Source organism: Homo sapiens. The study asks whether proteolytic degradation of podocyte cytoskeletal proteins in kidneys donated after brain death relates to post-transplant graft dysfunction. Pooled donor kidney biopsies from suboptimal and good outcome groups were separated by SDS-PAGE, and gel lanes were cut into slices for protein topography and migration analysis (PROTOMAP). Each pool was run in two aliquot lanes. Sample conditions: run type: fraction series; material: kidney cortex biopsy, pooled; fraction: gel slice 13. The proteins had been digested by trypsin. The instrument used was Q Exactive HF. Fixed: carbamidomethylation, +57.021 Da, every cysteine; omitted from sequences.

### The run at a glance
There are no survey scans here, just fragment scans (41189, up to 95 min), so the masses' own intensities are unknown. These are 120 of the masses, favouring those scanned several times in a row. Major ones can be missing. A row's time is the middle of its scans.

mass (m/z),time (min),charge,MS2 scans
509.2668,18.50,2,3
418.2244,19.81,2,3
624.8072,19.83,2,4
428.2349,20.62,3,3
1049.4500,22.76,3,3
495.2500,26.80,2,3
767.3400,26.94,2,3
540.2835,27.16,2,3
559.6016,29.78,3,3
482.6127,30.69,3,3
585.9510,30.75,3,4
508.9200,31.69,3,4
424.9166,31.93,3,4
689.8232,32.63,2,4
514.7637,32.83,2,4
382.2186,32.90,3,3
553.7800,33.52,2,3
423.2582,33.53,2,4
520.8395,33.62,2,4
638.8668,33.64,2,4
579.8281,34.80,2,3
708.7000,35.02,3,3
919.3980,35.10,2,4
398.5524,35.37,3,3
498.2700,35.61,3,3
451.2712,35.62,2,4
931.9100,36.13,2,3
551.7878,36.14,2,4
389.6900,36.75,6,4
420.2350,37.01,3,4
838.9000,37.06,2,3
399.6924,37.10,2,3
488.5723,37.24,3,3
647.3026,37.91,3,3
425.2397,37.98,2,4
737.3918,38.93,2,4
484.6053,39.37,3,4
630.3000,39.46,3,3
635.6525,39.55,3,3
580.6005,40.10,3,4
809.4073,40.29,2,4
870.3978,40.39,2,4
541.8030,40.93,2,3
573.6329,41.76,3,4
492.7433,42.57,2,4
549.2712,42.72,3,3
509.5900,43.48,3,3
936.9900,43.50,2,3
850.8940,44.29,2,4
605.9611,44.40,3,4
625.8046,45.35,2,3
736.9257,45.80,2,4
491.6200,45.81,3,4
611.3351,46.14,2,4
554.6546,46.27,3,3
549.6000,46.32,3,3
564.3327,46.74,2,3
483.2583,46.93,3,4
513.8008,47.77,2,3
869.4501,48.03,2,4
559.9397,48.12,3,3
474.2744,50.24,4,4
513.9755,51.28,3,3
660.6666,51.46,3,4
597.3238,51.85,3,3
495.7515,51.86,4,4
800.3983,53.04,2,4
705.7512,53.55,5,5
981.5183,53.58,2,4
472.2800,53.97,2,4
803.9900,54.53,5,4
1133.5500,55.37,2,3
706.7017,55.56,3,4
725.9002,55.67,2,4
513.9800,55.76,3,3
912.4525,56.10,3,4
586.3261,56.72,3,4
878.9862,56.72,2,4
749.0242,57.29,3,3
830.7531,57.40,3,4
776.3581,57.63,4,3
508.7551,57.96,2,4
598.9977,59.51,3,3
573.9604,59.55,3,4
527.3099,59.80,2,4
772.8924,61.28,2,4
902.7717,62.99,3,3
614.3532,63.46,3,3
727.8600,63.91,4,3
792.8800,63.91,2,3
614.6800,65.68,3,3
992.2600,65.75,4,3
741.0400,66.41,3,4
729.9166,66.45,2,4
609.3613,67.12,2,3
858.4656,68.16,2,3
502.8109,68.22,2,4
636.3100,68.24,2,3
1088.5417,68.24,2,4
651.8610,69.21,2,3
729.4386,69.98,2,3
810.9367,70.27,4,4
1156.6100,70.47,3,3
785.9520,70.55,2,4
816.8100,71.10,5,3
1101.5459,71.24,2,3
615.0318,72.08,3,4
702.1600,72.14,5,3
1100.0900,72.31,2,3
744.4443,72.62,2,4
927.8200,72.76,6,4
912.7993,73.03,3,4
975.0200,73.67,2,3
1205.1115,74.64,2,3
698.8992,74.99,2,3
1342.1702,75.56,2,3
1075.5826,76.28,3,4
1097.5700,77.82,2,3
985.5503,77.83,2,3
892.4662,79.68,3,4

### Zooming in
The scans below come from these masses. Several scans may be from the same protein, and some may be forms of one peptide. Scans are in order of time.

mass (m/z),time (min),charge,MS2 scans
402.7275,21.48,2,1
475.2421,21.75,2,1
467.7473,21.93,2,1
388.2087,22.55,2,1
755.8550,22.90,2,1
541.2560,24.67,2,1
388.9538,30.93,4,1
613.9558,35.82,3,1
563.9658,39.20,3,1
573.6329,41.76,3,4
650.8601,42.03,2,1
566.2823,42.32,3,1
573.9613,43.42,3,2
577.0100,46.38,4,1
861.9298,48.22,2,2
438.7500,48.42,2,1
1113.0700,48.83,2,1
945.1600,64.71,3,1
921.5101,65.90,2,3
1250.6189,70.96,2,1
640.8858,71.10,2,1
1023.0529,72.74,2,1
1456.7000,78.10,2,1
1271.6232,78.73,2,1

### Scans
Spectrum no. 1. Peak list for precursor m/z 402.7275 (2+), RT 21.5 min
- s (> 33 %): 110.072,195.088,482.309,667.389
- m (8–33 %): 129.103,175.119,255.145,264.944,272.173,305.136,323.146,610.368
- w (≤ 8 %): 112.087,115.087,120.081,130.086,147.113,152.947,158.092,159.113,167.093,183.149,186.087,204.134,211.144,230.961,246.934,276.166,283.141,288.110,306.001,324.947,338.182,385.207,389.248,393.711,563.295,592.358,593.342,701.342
Matched peaks: y1 175.119 | y2 272.173 | y4 482.309 | y5 610.368 | y6 667.389 | b2 195.088 | b3 323.146 | y1-NH3 158.092 | y2-NH3 255.145 | y5-NH3 593.342 | b3-H2O 305.136 | a2 167.093 | internal PI-CO 183.149 | internal GQ 186.087 | internal PI 211.144 | internal GQP 283.141 | immonium H 110.072 | immonium R-NH3 112.087
Ranking:
1) HGQPIPR (0.99)
Protein: Phenylalanine-4-hydroxylase (PAH, P00439)

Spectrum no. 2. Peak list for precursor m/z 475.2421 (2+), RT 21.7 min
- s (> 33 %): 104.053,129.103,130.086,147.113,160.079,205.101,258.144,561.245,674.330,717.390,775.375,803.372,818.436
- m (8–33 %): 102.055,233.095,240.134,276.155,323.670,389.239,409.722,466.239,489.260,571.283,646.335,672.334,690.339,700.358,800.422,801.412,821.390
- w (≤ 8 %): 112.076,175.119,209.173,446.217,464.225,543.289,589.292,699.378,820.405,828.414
Matched peaks: y1 147.113 | y2 276.155 | y3 389.239 | y6 717.390 | y7 818.436 | y7^2 409.722 | b2 233.095 | b4 446.217 | b5 561.245 | b6 674.330 | b7 803.372 | y1-H2O 129.103 | y1-NH3 130.086 | y2-H2O 258.144 | y6-H2O 699.378 | y6-NH3 700.358 | y7-H2O 800.422 | y7-NH3 801.412 | a2 205.101 | a6 646.335 | a7 775.375 | parent-H2O^2 466.239 | immonium E 102.055 | immonium M 104.053
Ranking:
1) MTGRDIEK (0.99)
Protein: Annexin A11 (ANXA11, P50995)

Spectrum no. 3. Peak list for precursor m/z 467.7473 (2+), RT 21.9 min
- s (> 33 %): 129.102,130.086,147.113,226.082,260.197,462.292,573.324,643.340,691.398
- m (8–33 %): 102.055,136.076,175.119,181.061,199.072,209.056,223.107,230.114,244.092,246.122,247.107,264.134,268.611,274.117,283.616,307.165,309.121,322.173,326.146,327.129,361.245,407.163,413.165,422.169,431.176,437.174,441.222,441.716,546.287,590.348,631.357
Matched peaks: y1 147.113 | y2 260.197 | y3 361.245 | y4 462.292 | y5 590.348 | y6 691.398 | b2 244.092 | y1-H2O 129.102 | y1-NH3 130.086 | y5-NH3 573.324 | b2-H2O 226.082 | b3-H2O 327.129 | a1 102.055 | internal TQ 230.114
Ranking:
1) ENTQTTIK (0.99)
Protein: Heterogeneous nuclear ribonucleoprotein K (HNRNPK, P61978)

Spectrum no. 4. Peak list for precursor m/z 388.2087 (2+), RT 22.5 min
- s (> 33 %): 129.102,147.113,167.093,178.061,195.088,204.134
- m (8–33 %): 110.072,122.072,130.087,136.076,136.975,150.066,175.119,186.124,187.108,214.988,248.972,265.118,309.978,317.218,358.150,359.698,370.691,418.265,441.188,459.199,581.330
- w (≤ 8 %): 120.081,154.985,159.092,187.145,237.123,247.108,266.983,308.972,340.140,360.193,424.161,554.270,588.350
Matched peaks: y1 147.113 | y2 204.134 | y3 317.218 | y4 418.265 | y5 581.330 | y6^2 359.698 | b2 195.088 | b3 358.150 | b4 459.199 | y1-H2O 129.102 | y1-NH3 130.087 | y2-H2O 186.124 | y2-NH3 187.108 | b3-H2O 340.140 | b4-H2O 441.188 | b5-H2O 554.270 | a2 167.093 | internal YT-CO 237.123 | internal YT-H2O 247.108 | internal YT 265.118 | immonium H 110.072 | immonium Y 136.076
Ranking:
1) GHYTIGK (0.99)
Protein: Tubulin alpha-1B chain (TUBA1B, P68363) (or a close relative)

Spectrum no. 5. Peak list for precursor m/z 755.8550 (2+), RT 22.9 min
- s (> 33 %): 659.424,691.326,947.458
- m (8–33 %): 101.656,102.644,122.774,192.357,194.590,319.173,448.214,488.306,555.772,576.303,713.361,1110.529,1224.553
Matched peaks: y3 319.173 | y4 448.214 | y5 576.303 | y6 713.361 | y8 947.458 | y9 1110.529 | y9^2 555.772 | y10 1224.553
Ranking:
1) ASGANYSFHKESGR (0.99)
Protein: Drebrin-like protein (DBNL, Q9UJU6)

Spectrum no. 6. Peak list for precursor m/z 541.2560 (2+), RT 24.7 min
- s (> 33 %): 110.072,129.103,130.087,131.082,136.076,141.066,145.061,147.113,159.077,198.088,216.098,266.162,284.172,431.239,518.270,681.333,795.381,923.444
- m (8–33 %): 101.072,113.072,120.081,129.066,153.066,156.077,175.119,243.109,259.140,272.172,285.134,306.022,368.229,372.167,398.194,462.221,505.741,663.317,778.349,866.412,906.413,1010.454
Matched peaks: y1 147.113 | y2 284.172 | y3 431.239 | y4 518.270 | y5 681.333 | y6 795.381 | y6^2 398.194 | y7 866.412 | y8 923.444 | y8^2 462.221 | y9 1010.454 | y9^2 505.741 | b2 159.077 | b3 216.098 | y1-H2O 129.103 | y1-NH3 130.087 | y2-H2O 266.162 | y5-H2O 663.317 | y6-NH3 778.349 | y8-NH3 906.413 | b2-H2O 141.066 | b3-H2O 198.088 | a2 131.082 | internal GA-CO 101.072 | internal GA 129.066 | internal SG 145.061 | internal GAN 243.109 | internal FH 285.134 | internal SFH 372.167 | immonium H 110.072 | immonium F 120.081 | immonium Y 136.076
Ranking:
1) ASGANYSFHK (0.99)
Protein: Drebrin-like protein (DBNL, Q9UJU6)

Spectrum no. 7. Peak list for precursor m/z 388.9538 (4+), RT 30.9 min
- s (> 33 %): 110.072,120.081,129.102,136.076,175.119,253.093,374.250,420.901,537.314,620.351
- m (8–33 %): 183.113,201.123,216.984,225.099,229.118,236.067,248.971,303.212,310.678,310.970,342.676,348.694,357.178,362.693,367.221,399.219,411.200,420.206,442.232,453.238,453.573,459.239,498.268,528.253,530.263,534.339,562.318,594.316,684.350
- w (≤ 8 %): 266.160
Matched peaks: y1 175.119 | y2 303.212 | y3 374.250 | y4 537.314 | y5 684.350 | y5^2 342.676 | y6^2 399.219 | y8^2 530.263 | y9^2 594.316 | y10^3 442.232 | b2 229.118 | y5-CH4SO 620.351 | y5-CH4SO^2 310.678 | y6-CH4SO^2 367.221 | y8-CH4SO^2 498.268 | y9-CH4SO^2 562.318 | a2 201.123 | internal DH-CO 225.099 | internal DH 253.093 | internal HK 266.160 | internal DHKF 528.253 | immonium H 110.072 | immonium F 120.081 | immonium Y 136.076
Ranking:
1) LDHKFDLM[Oxidation]YAKR (0.99)
Protein: Tubulin alpha-1B chain (TUBA1B, P68363) (or a close relative)

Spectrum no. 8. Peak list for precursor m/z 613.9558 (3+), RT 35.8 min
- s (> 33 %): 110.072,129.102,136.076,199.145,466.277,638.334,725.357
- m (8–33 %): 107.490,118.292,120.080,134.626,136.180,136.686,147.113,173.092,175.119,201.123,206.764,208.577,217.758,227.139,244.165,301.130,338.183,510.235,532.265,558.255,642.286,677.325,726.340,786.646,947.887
Matched peaks: y1 147.113 | y3 466.277 | y5 638.334 | y6 725.357 | b2 227.139 | b5 642.286 | b10^2 558.255 | y1-H2O 129.102 | a2 199.145 | internal IS 201.123 | internal YH 301.130 | immonium H 110.072 | immonium Y 136.076
Ranking:
1) [Delta:H(2)C(2)]-SLYHDISGDTSGDYRK (0.35)
Protein: Annexin A11 (ANXA11, P50995), if the peptide is right

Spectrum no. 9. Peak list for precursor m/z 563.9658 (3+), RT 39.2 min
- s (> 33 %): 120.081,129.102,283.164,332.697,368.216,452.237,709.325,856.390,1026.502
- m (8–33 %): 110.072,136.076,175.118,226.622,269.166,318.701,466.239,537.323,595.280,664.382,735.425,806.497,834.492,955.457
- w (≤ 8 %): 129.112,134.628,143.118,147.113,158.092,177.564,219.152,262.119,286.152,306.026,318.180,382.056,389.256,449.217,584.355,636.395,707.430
Matched peaks: y1 175.118 | y3 466.239 | y4 595.280 | y5 709.325 | y6 856.390 | y7 955.457 | y8 1026.502 | b3^2 158.092 | b4 452.237 | b4^2 226.622 | b5^2 283.164 | b6 664.382 | b6^2 332.697 | b7 735.425 | b7^2 368.216 | b8 834.492 | y2-NH3 286.152 | y3-NH3 449.217 | a6 636.395 | a7 707.430 | a8 806.497 | internal FN 262.119 | internal AVF 318.180 | immonium H 110.072 | immonium F 120.081 | immonium R 129.112 | immonium Y 136.076
Ranking:
1) SRAHLVAVFNEYQR (0.99)
Protein: Annexin A11 (ANXA11, P50995)

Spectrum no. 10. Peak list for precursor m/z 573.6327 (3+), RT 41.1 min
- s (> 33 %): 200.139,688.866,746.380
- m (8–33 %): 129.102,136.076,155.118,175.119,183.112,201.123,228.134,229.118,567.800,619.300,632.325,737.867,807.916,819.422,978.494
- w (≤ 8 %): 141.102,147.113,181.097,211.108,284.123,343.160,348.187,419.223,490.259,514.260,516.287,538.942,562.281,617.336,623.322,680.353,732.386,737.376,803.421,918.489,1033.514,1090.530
Matched peaks: y1 175.119 | y4 516.287 | y5 617.336 | y8 978.494 | y9^2 567.800 | y10^2 632.325 | y11^2 688.866 | y12^2 746.380 | b2 228.134 | b3 343.160 | y10-H2O^2 623.322 | y11-NH3^2 680.353 | y12-H2O^2 737.376 | y12-NH3^2 737.867 | b2-NH3 211.108 | a2 200.139 | internal LD-CO 201.123 | internal LD 229.118 | internal DIER 514.260 | immonium Y 136.076
Ranking:
1) NLDIERPTYTNLNR (0.99)
Protein: Tubulin alpha-1B chain (TUBA1B, P68363) (or a close relative)

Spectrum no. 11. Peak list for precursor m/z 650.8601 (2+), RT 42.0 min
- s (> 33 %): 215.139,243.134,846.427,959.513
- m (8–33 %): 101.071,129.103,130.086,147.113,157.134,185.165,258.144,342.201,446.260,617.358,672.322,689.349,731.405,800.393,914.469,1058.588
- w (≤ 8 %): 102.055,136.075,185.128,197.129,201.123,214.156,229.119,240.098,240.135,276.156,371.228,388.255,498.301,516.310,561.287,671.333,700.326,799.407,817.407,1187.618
Matched peaks: y1 147.113 | y3 388.255 | y4 516.310 | y5 617.358 | y6 731.405 | y7 846.427 | y8 959.513 | y9 1058.588 | y10 1187.618 | b2 243.134 | b3 342.201 | y1-H2O 129.103 | y1-NH3 130.086 | y3-NH3 371.228 | y4-H2O 498.301 | a2 215.139 | internal EV-CO 201.123 | internal EV 229.119 | immonium Q 101.071 | immonium E 102.055
Ranking:
1) IEVLDNTQQLK (0.99)
Protein: Phenylalanine-4-hydroxylase (PAH, P00439)

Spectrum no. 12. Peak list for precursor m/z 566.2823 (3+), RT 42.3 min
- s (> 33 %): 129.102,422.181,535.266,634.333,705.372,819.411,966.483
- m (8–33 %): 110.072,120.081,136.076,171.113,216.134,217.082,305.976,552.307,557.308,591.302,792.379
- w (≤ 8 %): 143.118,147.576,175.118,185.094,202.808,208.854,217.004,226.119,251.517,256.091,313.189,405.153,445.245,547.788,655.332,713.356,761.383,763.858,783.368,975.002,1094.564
Matched peaks: y1 175.118 | y3 422.181 | y4 535.266 | y5 634.333 | y6 705.372 | y7 819.411 | y8 966.483 | y9 1094.564 | y9^2 547.788 | y10^2 591.302 | y13^2 763.858 | y14^2 792.379 | b2 171.113 | y3-NH3 405.153 | y14-H2O^2 783.368 | a2 143.118 | internal SK 216.134 | internal TD 217.082 | immonium F 120.081
Ranking:
1) LGTDESKFNAVLCSR (0.99)
Protein: Annexin A11 (ANXA11, P50995)

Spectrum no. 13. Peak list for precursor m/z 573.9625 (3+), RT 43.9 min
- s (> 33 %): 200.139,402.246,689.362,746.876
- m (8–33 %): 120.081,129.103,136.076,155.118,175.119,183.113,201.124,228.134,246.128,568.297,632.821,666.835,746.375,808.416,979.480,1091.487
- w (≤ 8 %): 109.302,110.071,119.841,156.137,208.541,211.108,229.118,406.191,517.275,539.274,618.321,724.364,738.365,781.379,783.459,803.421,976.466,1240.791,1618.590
Against scan 10, this peptide measures about 0.99 Da heavier. Recurring here: that scan's b2 and y1. Moved by the same mass, divided by the ion's charge: scan 10's y4 to 517.275, y5 to 618.321, y8 to 979.480, y9^2 to 568.297, y10^2 to 632.821.
Matched peaks: y1 175.119 | y3 402.246 | y4 517.275 | y5 618.321 | y6 781.379 | y8 979.480 | y9^2 568.297 | y10^2 632.821 | y11^2 689.362 | y12^2 746.876 | y13^2 803.421 | b2 228.134 | y12-NH3^2 738.365 | b2-NH3 211.108 | b6-NH3 724.364 | a2 200.139 | internal LD-CO 201.124 | internal LD 229.118 | immonium Y 136.076
Ranking:
1) NLDIERPTYTN[Deamidated]LNR (0.95)
Protein: Tubulin alpha-1B chain (TUBA1B, P68363) (or a close relative)

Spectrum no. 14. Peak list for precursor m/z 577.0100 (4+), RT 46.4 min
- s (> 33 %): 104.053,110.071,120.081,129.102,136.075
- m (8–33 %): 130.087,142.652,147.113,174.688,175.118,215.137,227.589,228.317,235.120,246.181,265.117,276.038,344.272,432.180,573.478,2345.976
Matched peaks: -
Ranking: unidentified

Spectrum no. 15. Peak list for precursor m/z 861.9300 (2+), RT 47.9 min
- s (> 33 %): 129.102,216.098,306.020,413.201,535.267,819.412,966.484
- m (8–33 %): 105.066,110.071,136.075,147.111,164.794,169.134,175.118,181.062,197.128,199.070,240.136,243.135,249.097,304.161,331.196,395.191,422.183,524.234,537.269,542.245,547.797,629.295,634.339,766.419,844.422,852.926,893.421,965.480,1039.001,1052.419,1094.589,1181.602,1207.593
Compared with scan 12, the neutral mass is about 26.02 Da heavier. Recurring here: scan 12's y1, y3, y4, y5, y7, y8 and y9^2. Moved by the same mass: that scan's b2 to 197.128.
Matched peaks: y1 175.118 | y3 422.183 | y4 535.267 | y5 634.339 | y7 819.412 | y8 966.484 | y9 1094.589 | y9^2 547.797 | y10 1181.602 | b2 197.128 | b4 413.201 | b5 542.245 | b4-H2O 395.191 | b5-H2O 524.234 | a2 169.134 | parent-H2O^2 852.926
Ranking:
1) [Delta:H(2)C(2)]-LGTDESKFNAVLCSR (0.85)
Protein: Annexin A11 (ANXA11, P50995)

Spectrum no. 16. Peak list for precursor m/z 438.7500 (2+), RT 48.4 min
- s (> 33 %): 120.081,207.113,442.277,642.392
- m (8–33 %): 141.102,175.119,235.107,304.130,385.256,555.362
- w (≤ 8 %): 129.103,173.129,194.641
Matched peaks: y1 175.119 | y3 385.256 | y4 442.277 | y5 555.362 | y6 642.392 | b2 235.107 | b3-H2O 304.130 | a2 207.113 | immonium F 120.081
Ranking:
1) SFSLGPLR (0.99)
Protein: Interferon-induced protein with tetratricopeptide repeats 5 (IFIT5, Q13325)

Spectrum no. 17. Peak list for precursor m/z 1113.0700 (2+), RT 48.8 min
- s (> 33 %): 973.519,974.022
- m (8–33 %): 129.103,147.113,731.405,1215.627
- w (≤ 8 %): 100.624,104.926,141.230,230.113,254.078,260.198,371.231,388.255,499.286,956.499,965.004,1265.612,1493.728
Matched peaks: y1 147.113 | y2 260.198 | y3 388.255 | y6 731.405 | y16^2 973.519 | b10 1265.612 | b12 1493.728 | y1-H2O 129.103 | y3-NH3 371.231 | y4-NH3 499.286 | y16-NH3^2 965.004 | internal TQ 230.113 | y16^2 iso1 974.022
Ranking:
1) YDPYTQRIEVLDNTQQLK with an M+1 precursor (0.90)
Protein: Phenylalanine-4-hydroxylase (PAH, P00439)

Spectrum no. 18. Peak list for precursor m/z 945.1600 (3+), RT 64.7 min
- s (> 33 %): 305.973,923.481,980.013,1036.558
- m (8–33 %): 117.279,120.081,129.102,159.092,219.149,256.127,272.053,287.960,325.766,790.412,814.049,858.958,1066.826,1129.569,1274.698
Matched peaks: y11 1274.698 | y15^2 858.958 | y16^2 923.481 | y17^2 980.013 | y18^2 1036.558 | y1-H2O 129.102 | b3-H2O 256.127 | immonium W 159.092
Ranking:
1) ATTSTNWILESQNINELKSEINSLK (0.60)
Protein: Peroxisomal membrane protein PEX14 (PEX14, O75381), if the peptide is right

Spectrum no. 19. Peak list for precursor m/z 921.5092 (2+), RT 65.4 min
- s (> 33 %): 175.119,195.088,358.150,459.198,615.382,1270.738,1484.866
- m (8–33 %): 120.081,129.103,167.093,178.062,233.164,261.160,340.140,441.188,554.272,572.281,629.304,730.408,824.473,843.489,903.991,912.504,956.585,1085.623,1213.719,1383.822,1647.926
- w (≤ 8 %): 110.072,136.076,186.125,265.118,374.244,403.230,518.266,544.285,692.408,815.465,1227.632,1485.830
Compared with scan 4, this peptide measures about 1066.60 Da heavier. The peaks in common include that scan's b2, b3 and b4. Shifted by that mass: scan 4's y1 to 1213.719 (y10 here), y2 to 1270.738 (y11 here), y3 to 1383.822 (y12 here), y4 to 1484.866 (y13 here), y5 to 1647.926 (y14 here).
Matched peaks: y1 175.119 | y3 403.230 | y5 615.382 | y6 730.408 | y7 843.489 | y8 956.585 | y9 1085.623 | y10 1213.719 | y11 1270.738 | y12 1383.822 | y12^2 692.408 | y13 1484.866 | y14 1647.926 | y14^2 824.473 | b2 195.088 | b3 358.150 | b4 459.198 | b5 572.281 | b6 629.304 | b11 1227.632 | y14-H2O^2 815.465 | b3-H2O 340.140 | b4-H2O 441.188 | b5-H2O 554.272 | a2 167.093 | a5 544.285 | parent-H2O^2 912.504 | internal GK 186.125 | internal YT 265.118 | immonium H 110.072 | immonium Y 136.076
Ranking:
1) GHYTIGKEIIDLVLDR (0.99)
Protein: Tubulin alpha-1B chain (TUBA1B, P68363) (or a close relative)

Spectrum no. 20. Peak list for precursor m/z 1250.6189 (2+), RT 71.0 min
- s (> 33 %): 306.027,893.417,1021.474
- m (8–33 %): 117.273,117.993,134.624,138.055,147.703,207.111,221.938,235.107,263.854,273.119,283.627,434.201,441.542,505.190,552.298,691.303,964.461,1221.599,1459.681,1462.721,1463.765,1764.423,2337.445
Matched peaks: y4 552.298 | y7 893.417 | y8 964.461 | y9 1021.474 | y11 1221.599 | y14 1462.721 | b2 235.107 | b4 434.201 | a2 207.111 | internal PDEY 505.190
Ranking:
1) SFAQFSQEIGLASLGAPDEYIEK (0.90)
Protein: Phenylalanine-4-hydroxylase (PAH, P00439)

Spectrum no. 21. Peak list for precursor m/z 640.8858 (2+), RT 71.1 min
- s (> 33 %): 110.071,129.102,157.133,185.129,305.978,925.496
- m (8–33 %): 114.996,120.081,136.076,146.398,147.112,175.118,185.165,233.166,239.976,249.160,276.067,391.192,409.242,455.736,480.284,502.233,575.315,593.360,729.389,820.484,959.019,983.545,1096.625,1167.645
Matched peaks: y1 147.112 | y3 409.242 | y4 480.284 | y5 593.360 | y7 820.484 | y8 983.545 | y9 1096.625 | b2 185.129 | b5 575.315 | y1-H2O 129.102 | a2 157.133 | immonium Y 136.076
Ranking:
1) LALYNLLAYVK (0.99)
Protein: Interferon-induced protein with tetratricopeptide repeats 5 (IFIT5, Q13325)

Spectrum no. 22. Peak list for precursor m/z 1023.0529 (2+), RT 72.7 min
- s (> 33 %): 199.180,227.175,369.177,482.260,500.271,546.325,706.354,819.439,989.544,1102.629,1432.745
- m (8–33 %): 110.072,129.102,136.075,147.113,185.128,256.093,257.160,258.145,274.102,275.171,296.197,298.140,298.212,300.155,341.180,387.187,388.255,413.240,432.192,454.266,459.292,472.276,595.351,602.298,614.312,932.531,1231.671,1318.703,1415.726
Matched peaks: y1 147.113 | y2 275.171 | y3 388.255 | y4 459.292 | y5 546.325 | y6 706.354 | y7 819.439 | y8 932.531 | y9 989.544 | y10 1102.629 | y11 1231.671 | y12 1318.703 | y13 1432.745 | b2 227.175 | b3 298.212 | b4 413.240 | b5 500.271 | y1-H2O 129.102 | y2-H2O 257.160 | y2-NH3 258.145 | y13-NH3 1415.726 | b5-H2O 482.260 | a2 199.180 | a5 472.276 | internal LA 185.128 | internal ADS-H2O 256.093 | internal ADS 274.102 | internal LAD 300.155 | internal LADS 387.187 | internal LCSA 432.192
Ranking:
1) ILADSINSEIGILCSALQK (0.99)
Protein: Phenylalanine-4-hydroxylase (PAH, P00439)

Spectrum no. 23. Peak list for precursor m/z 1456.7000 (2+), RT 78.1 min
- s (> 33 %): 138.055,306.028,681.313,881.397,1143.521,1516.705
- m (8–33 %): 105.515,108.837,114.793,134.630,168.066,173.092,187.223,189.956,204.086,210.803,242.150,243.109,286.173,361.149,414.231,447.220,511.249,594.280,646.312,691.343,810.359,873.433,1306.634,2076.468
Matched peaks: y4 447.220 | y5 594.280 | y6 681.313 | y7 810.359 | y8 881.397 | y10 1143.521 | y13 1516.705 | b2 173.092 | b3 286.173 | b4 414.231 | b6 691.343 | b5-NH3 511.249 | b8-H2O 873.433 | internal IQ 242.150 | internal QN 243.109
Ranking:
1) TAIQNYTVTEFQPLYYVAESFNDAK (0.90)
Protein: Phenylalanine-4-hydroxylase (PAH, P00439)

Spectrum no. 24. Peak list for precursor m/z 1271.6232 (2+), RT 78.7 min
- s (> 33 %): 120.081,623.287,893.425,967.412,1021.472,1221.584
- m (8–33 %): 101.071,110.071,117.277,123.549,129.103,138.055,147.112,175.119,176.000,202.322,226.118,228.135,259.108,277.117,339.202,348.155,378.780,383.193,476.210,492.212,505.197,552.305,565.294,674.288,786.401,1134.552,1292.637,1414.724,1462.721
Compared with scan 20, the neutral mass is about 42.01 Da heavier. The peaks in common include that scan's y4, y7, y9, y11 and y14. Moved by the same mass: that scan's b2 to 277.117, b4 to 476.210.
Matched peaks: y1 147.112 | y4 552.305 | y7 893.425 | y9 1021.472 | y10 1134.552 | y11 1221.584 | y12 1292.637 | y14 1462.721 | b2 277.117 | b3 348.155 | b4 476.210 | b5 623.287 | b8 967.412 | y1-H2O 129.103 | b2-H2O 259.108 | internal GAP 226.118 | internal LGAP 339.202 | immonium Q 101.071 | immonium F 120.081
Ranking:
1) [Acetyl]-SFAQFSQEIGLASLGAPDEYIEK (0.90)
Protein: Phenylalanine-4-hydroxylase (PAH, P00439)

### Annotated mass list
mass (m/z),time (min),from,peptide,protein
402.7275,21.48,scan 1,HGQPIPR,PAH
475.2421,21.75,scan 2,MTGRDIEK,ANXA11
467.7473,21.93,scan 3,ENTQTTIK,HNRNPK
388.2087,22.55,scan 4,GHYTIGK,TUBA1B (or a close relative)
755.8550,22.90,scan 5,ASGANYSFHKESGR,DBNL
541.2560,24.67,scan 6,ASGANYSFHK,DBNL
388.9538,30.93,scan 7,LDHKFDLM[Oxidation]YAKR,TUBA1B (or a close relative)
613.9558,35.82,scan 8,[Delta:H(2)C(2)]-SLYHDISGDTSGDYRK (only a guess),"ANXA11, if the peptide is right"
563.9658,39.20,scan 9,SRAHLVAVFNEYQR,ANXA11
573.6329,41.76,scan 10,NLDIERPTYTNLNR,TUBA1B (or a close relative)
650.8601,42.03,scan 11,IEVLDNTQQLK,PAH
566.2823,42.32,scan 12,LGTDESKFNAVLCSR,ANXA11
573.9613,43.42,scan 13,NLDIERPTYTN[Deamidated]LNR,TUBA1B (or a close relative)
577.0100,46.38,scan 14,unassigned,-
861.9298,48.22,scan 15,[Delta:H(2)C(2)]-LGTDESKFNAVLCSR,ANXA11
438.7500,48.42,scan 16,SFSLGPLR,IFIT5
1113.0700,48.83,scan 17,YDPYTQRIEVLDNTQQLK with an M+1 precursor,PAH
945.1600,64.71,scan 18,ATTSTNWILESQNINELKSEINSLK (uncertain),"PEX14, if the peptide is right"
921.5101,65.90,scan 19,GHYTIGKEIIDLVLDR,TUBA1B (or a close relative)
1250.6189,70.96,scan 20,SFAQFSQEIGLASLGAPDEYIEK,PAH
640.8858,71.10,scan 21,LALYNLLAYVK,IFIT5
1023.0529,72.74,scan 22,ILADSINSEIGILCSALQK,PAH
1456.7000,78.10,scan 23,TAIQNYTVTEFQPLYYVAESFNDAK,PAH
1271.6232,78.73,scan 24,[Acetyl]-SFAQFSQEIGLASLGAPDEYIEK,PAH

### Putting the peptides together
- Scans 1, 11, 17, 20, 22, 23 and 24: 6 peptides of Phenylalanine-4-hydroxylase (PAH, P00439). These scans cover residues 170-176, 298-320, 372-396 and 414-450 of its 452 residues.
- Scans 2, 9, 12 and 15: 3 peptides of Annexin A11 (ANXA11, P50995). These scans cover residues 372-408 of its 505 residues. Scan 8 may belong here too.
- Scans 4, 7, 10, 13 and 19: 4 peptides of Tubulin alpha-1B chain (TUBA1B, P68363). These scans cover residues 106-121, 216-229 and 391-402 of its 451 residues. Each could also come from a close relative.
- Scans 5 and 6: 2 peptides of Drebrin-like protein (DBNL, Q9UJU6). These scans cover residues 135-148 of its 430 residues.
- Scans 16 and 21: 2 peptides of Interferon-induced protein with tetratricopeptide repeats 5 (IFIT5, Q13325). These scans cover residues 51-61 and 198-205 of its 482 residues.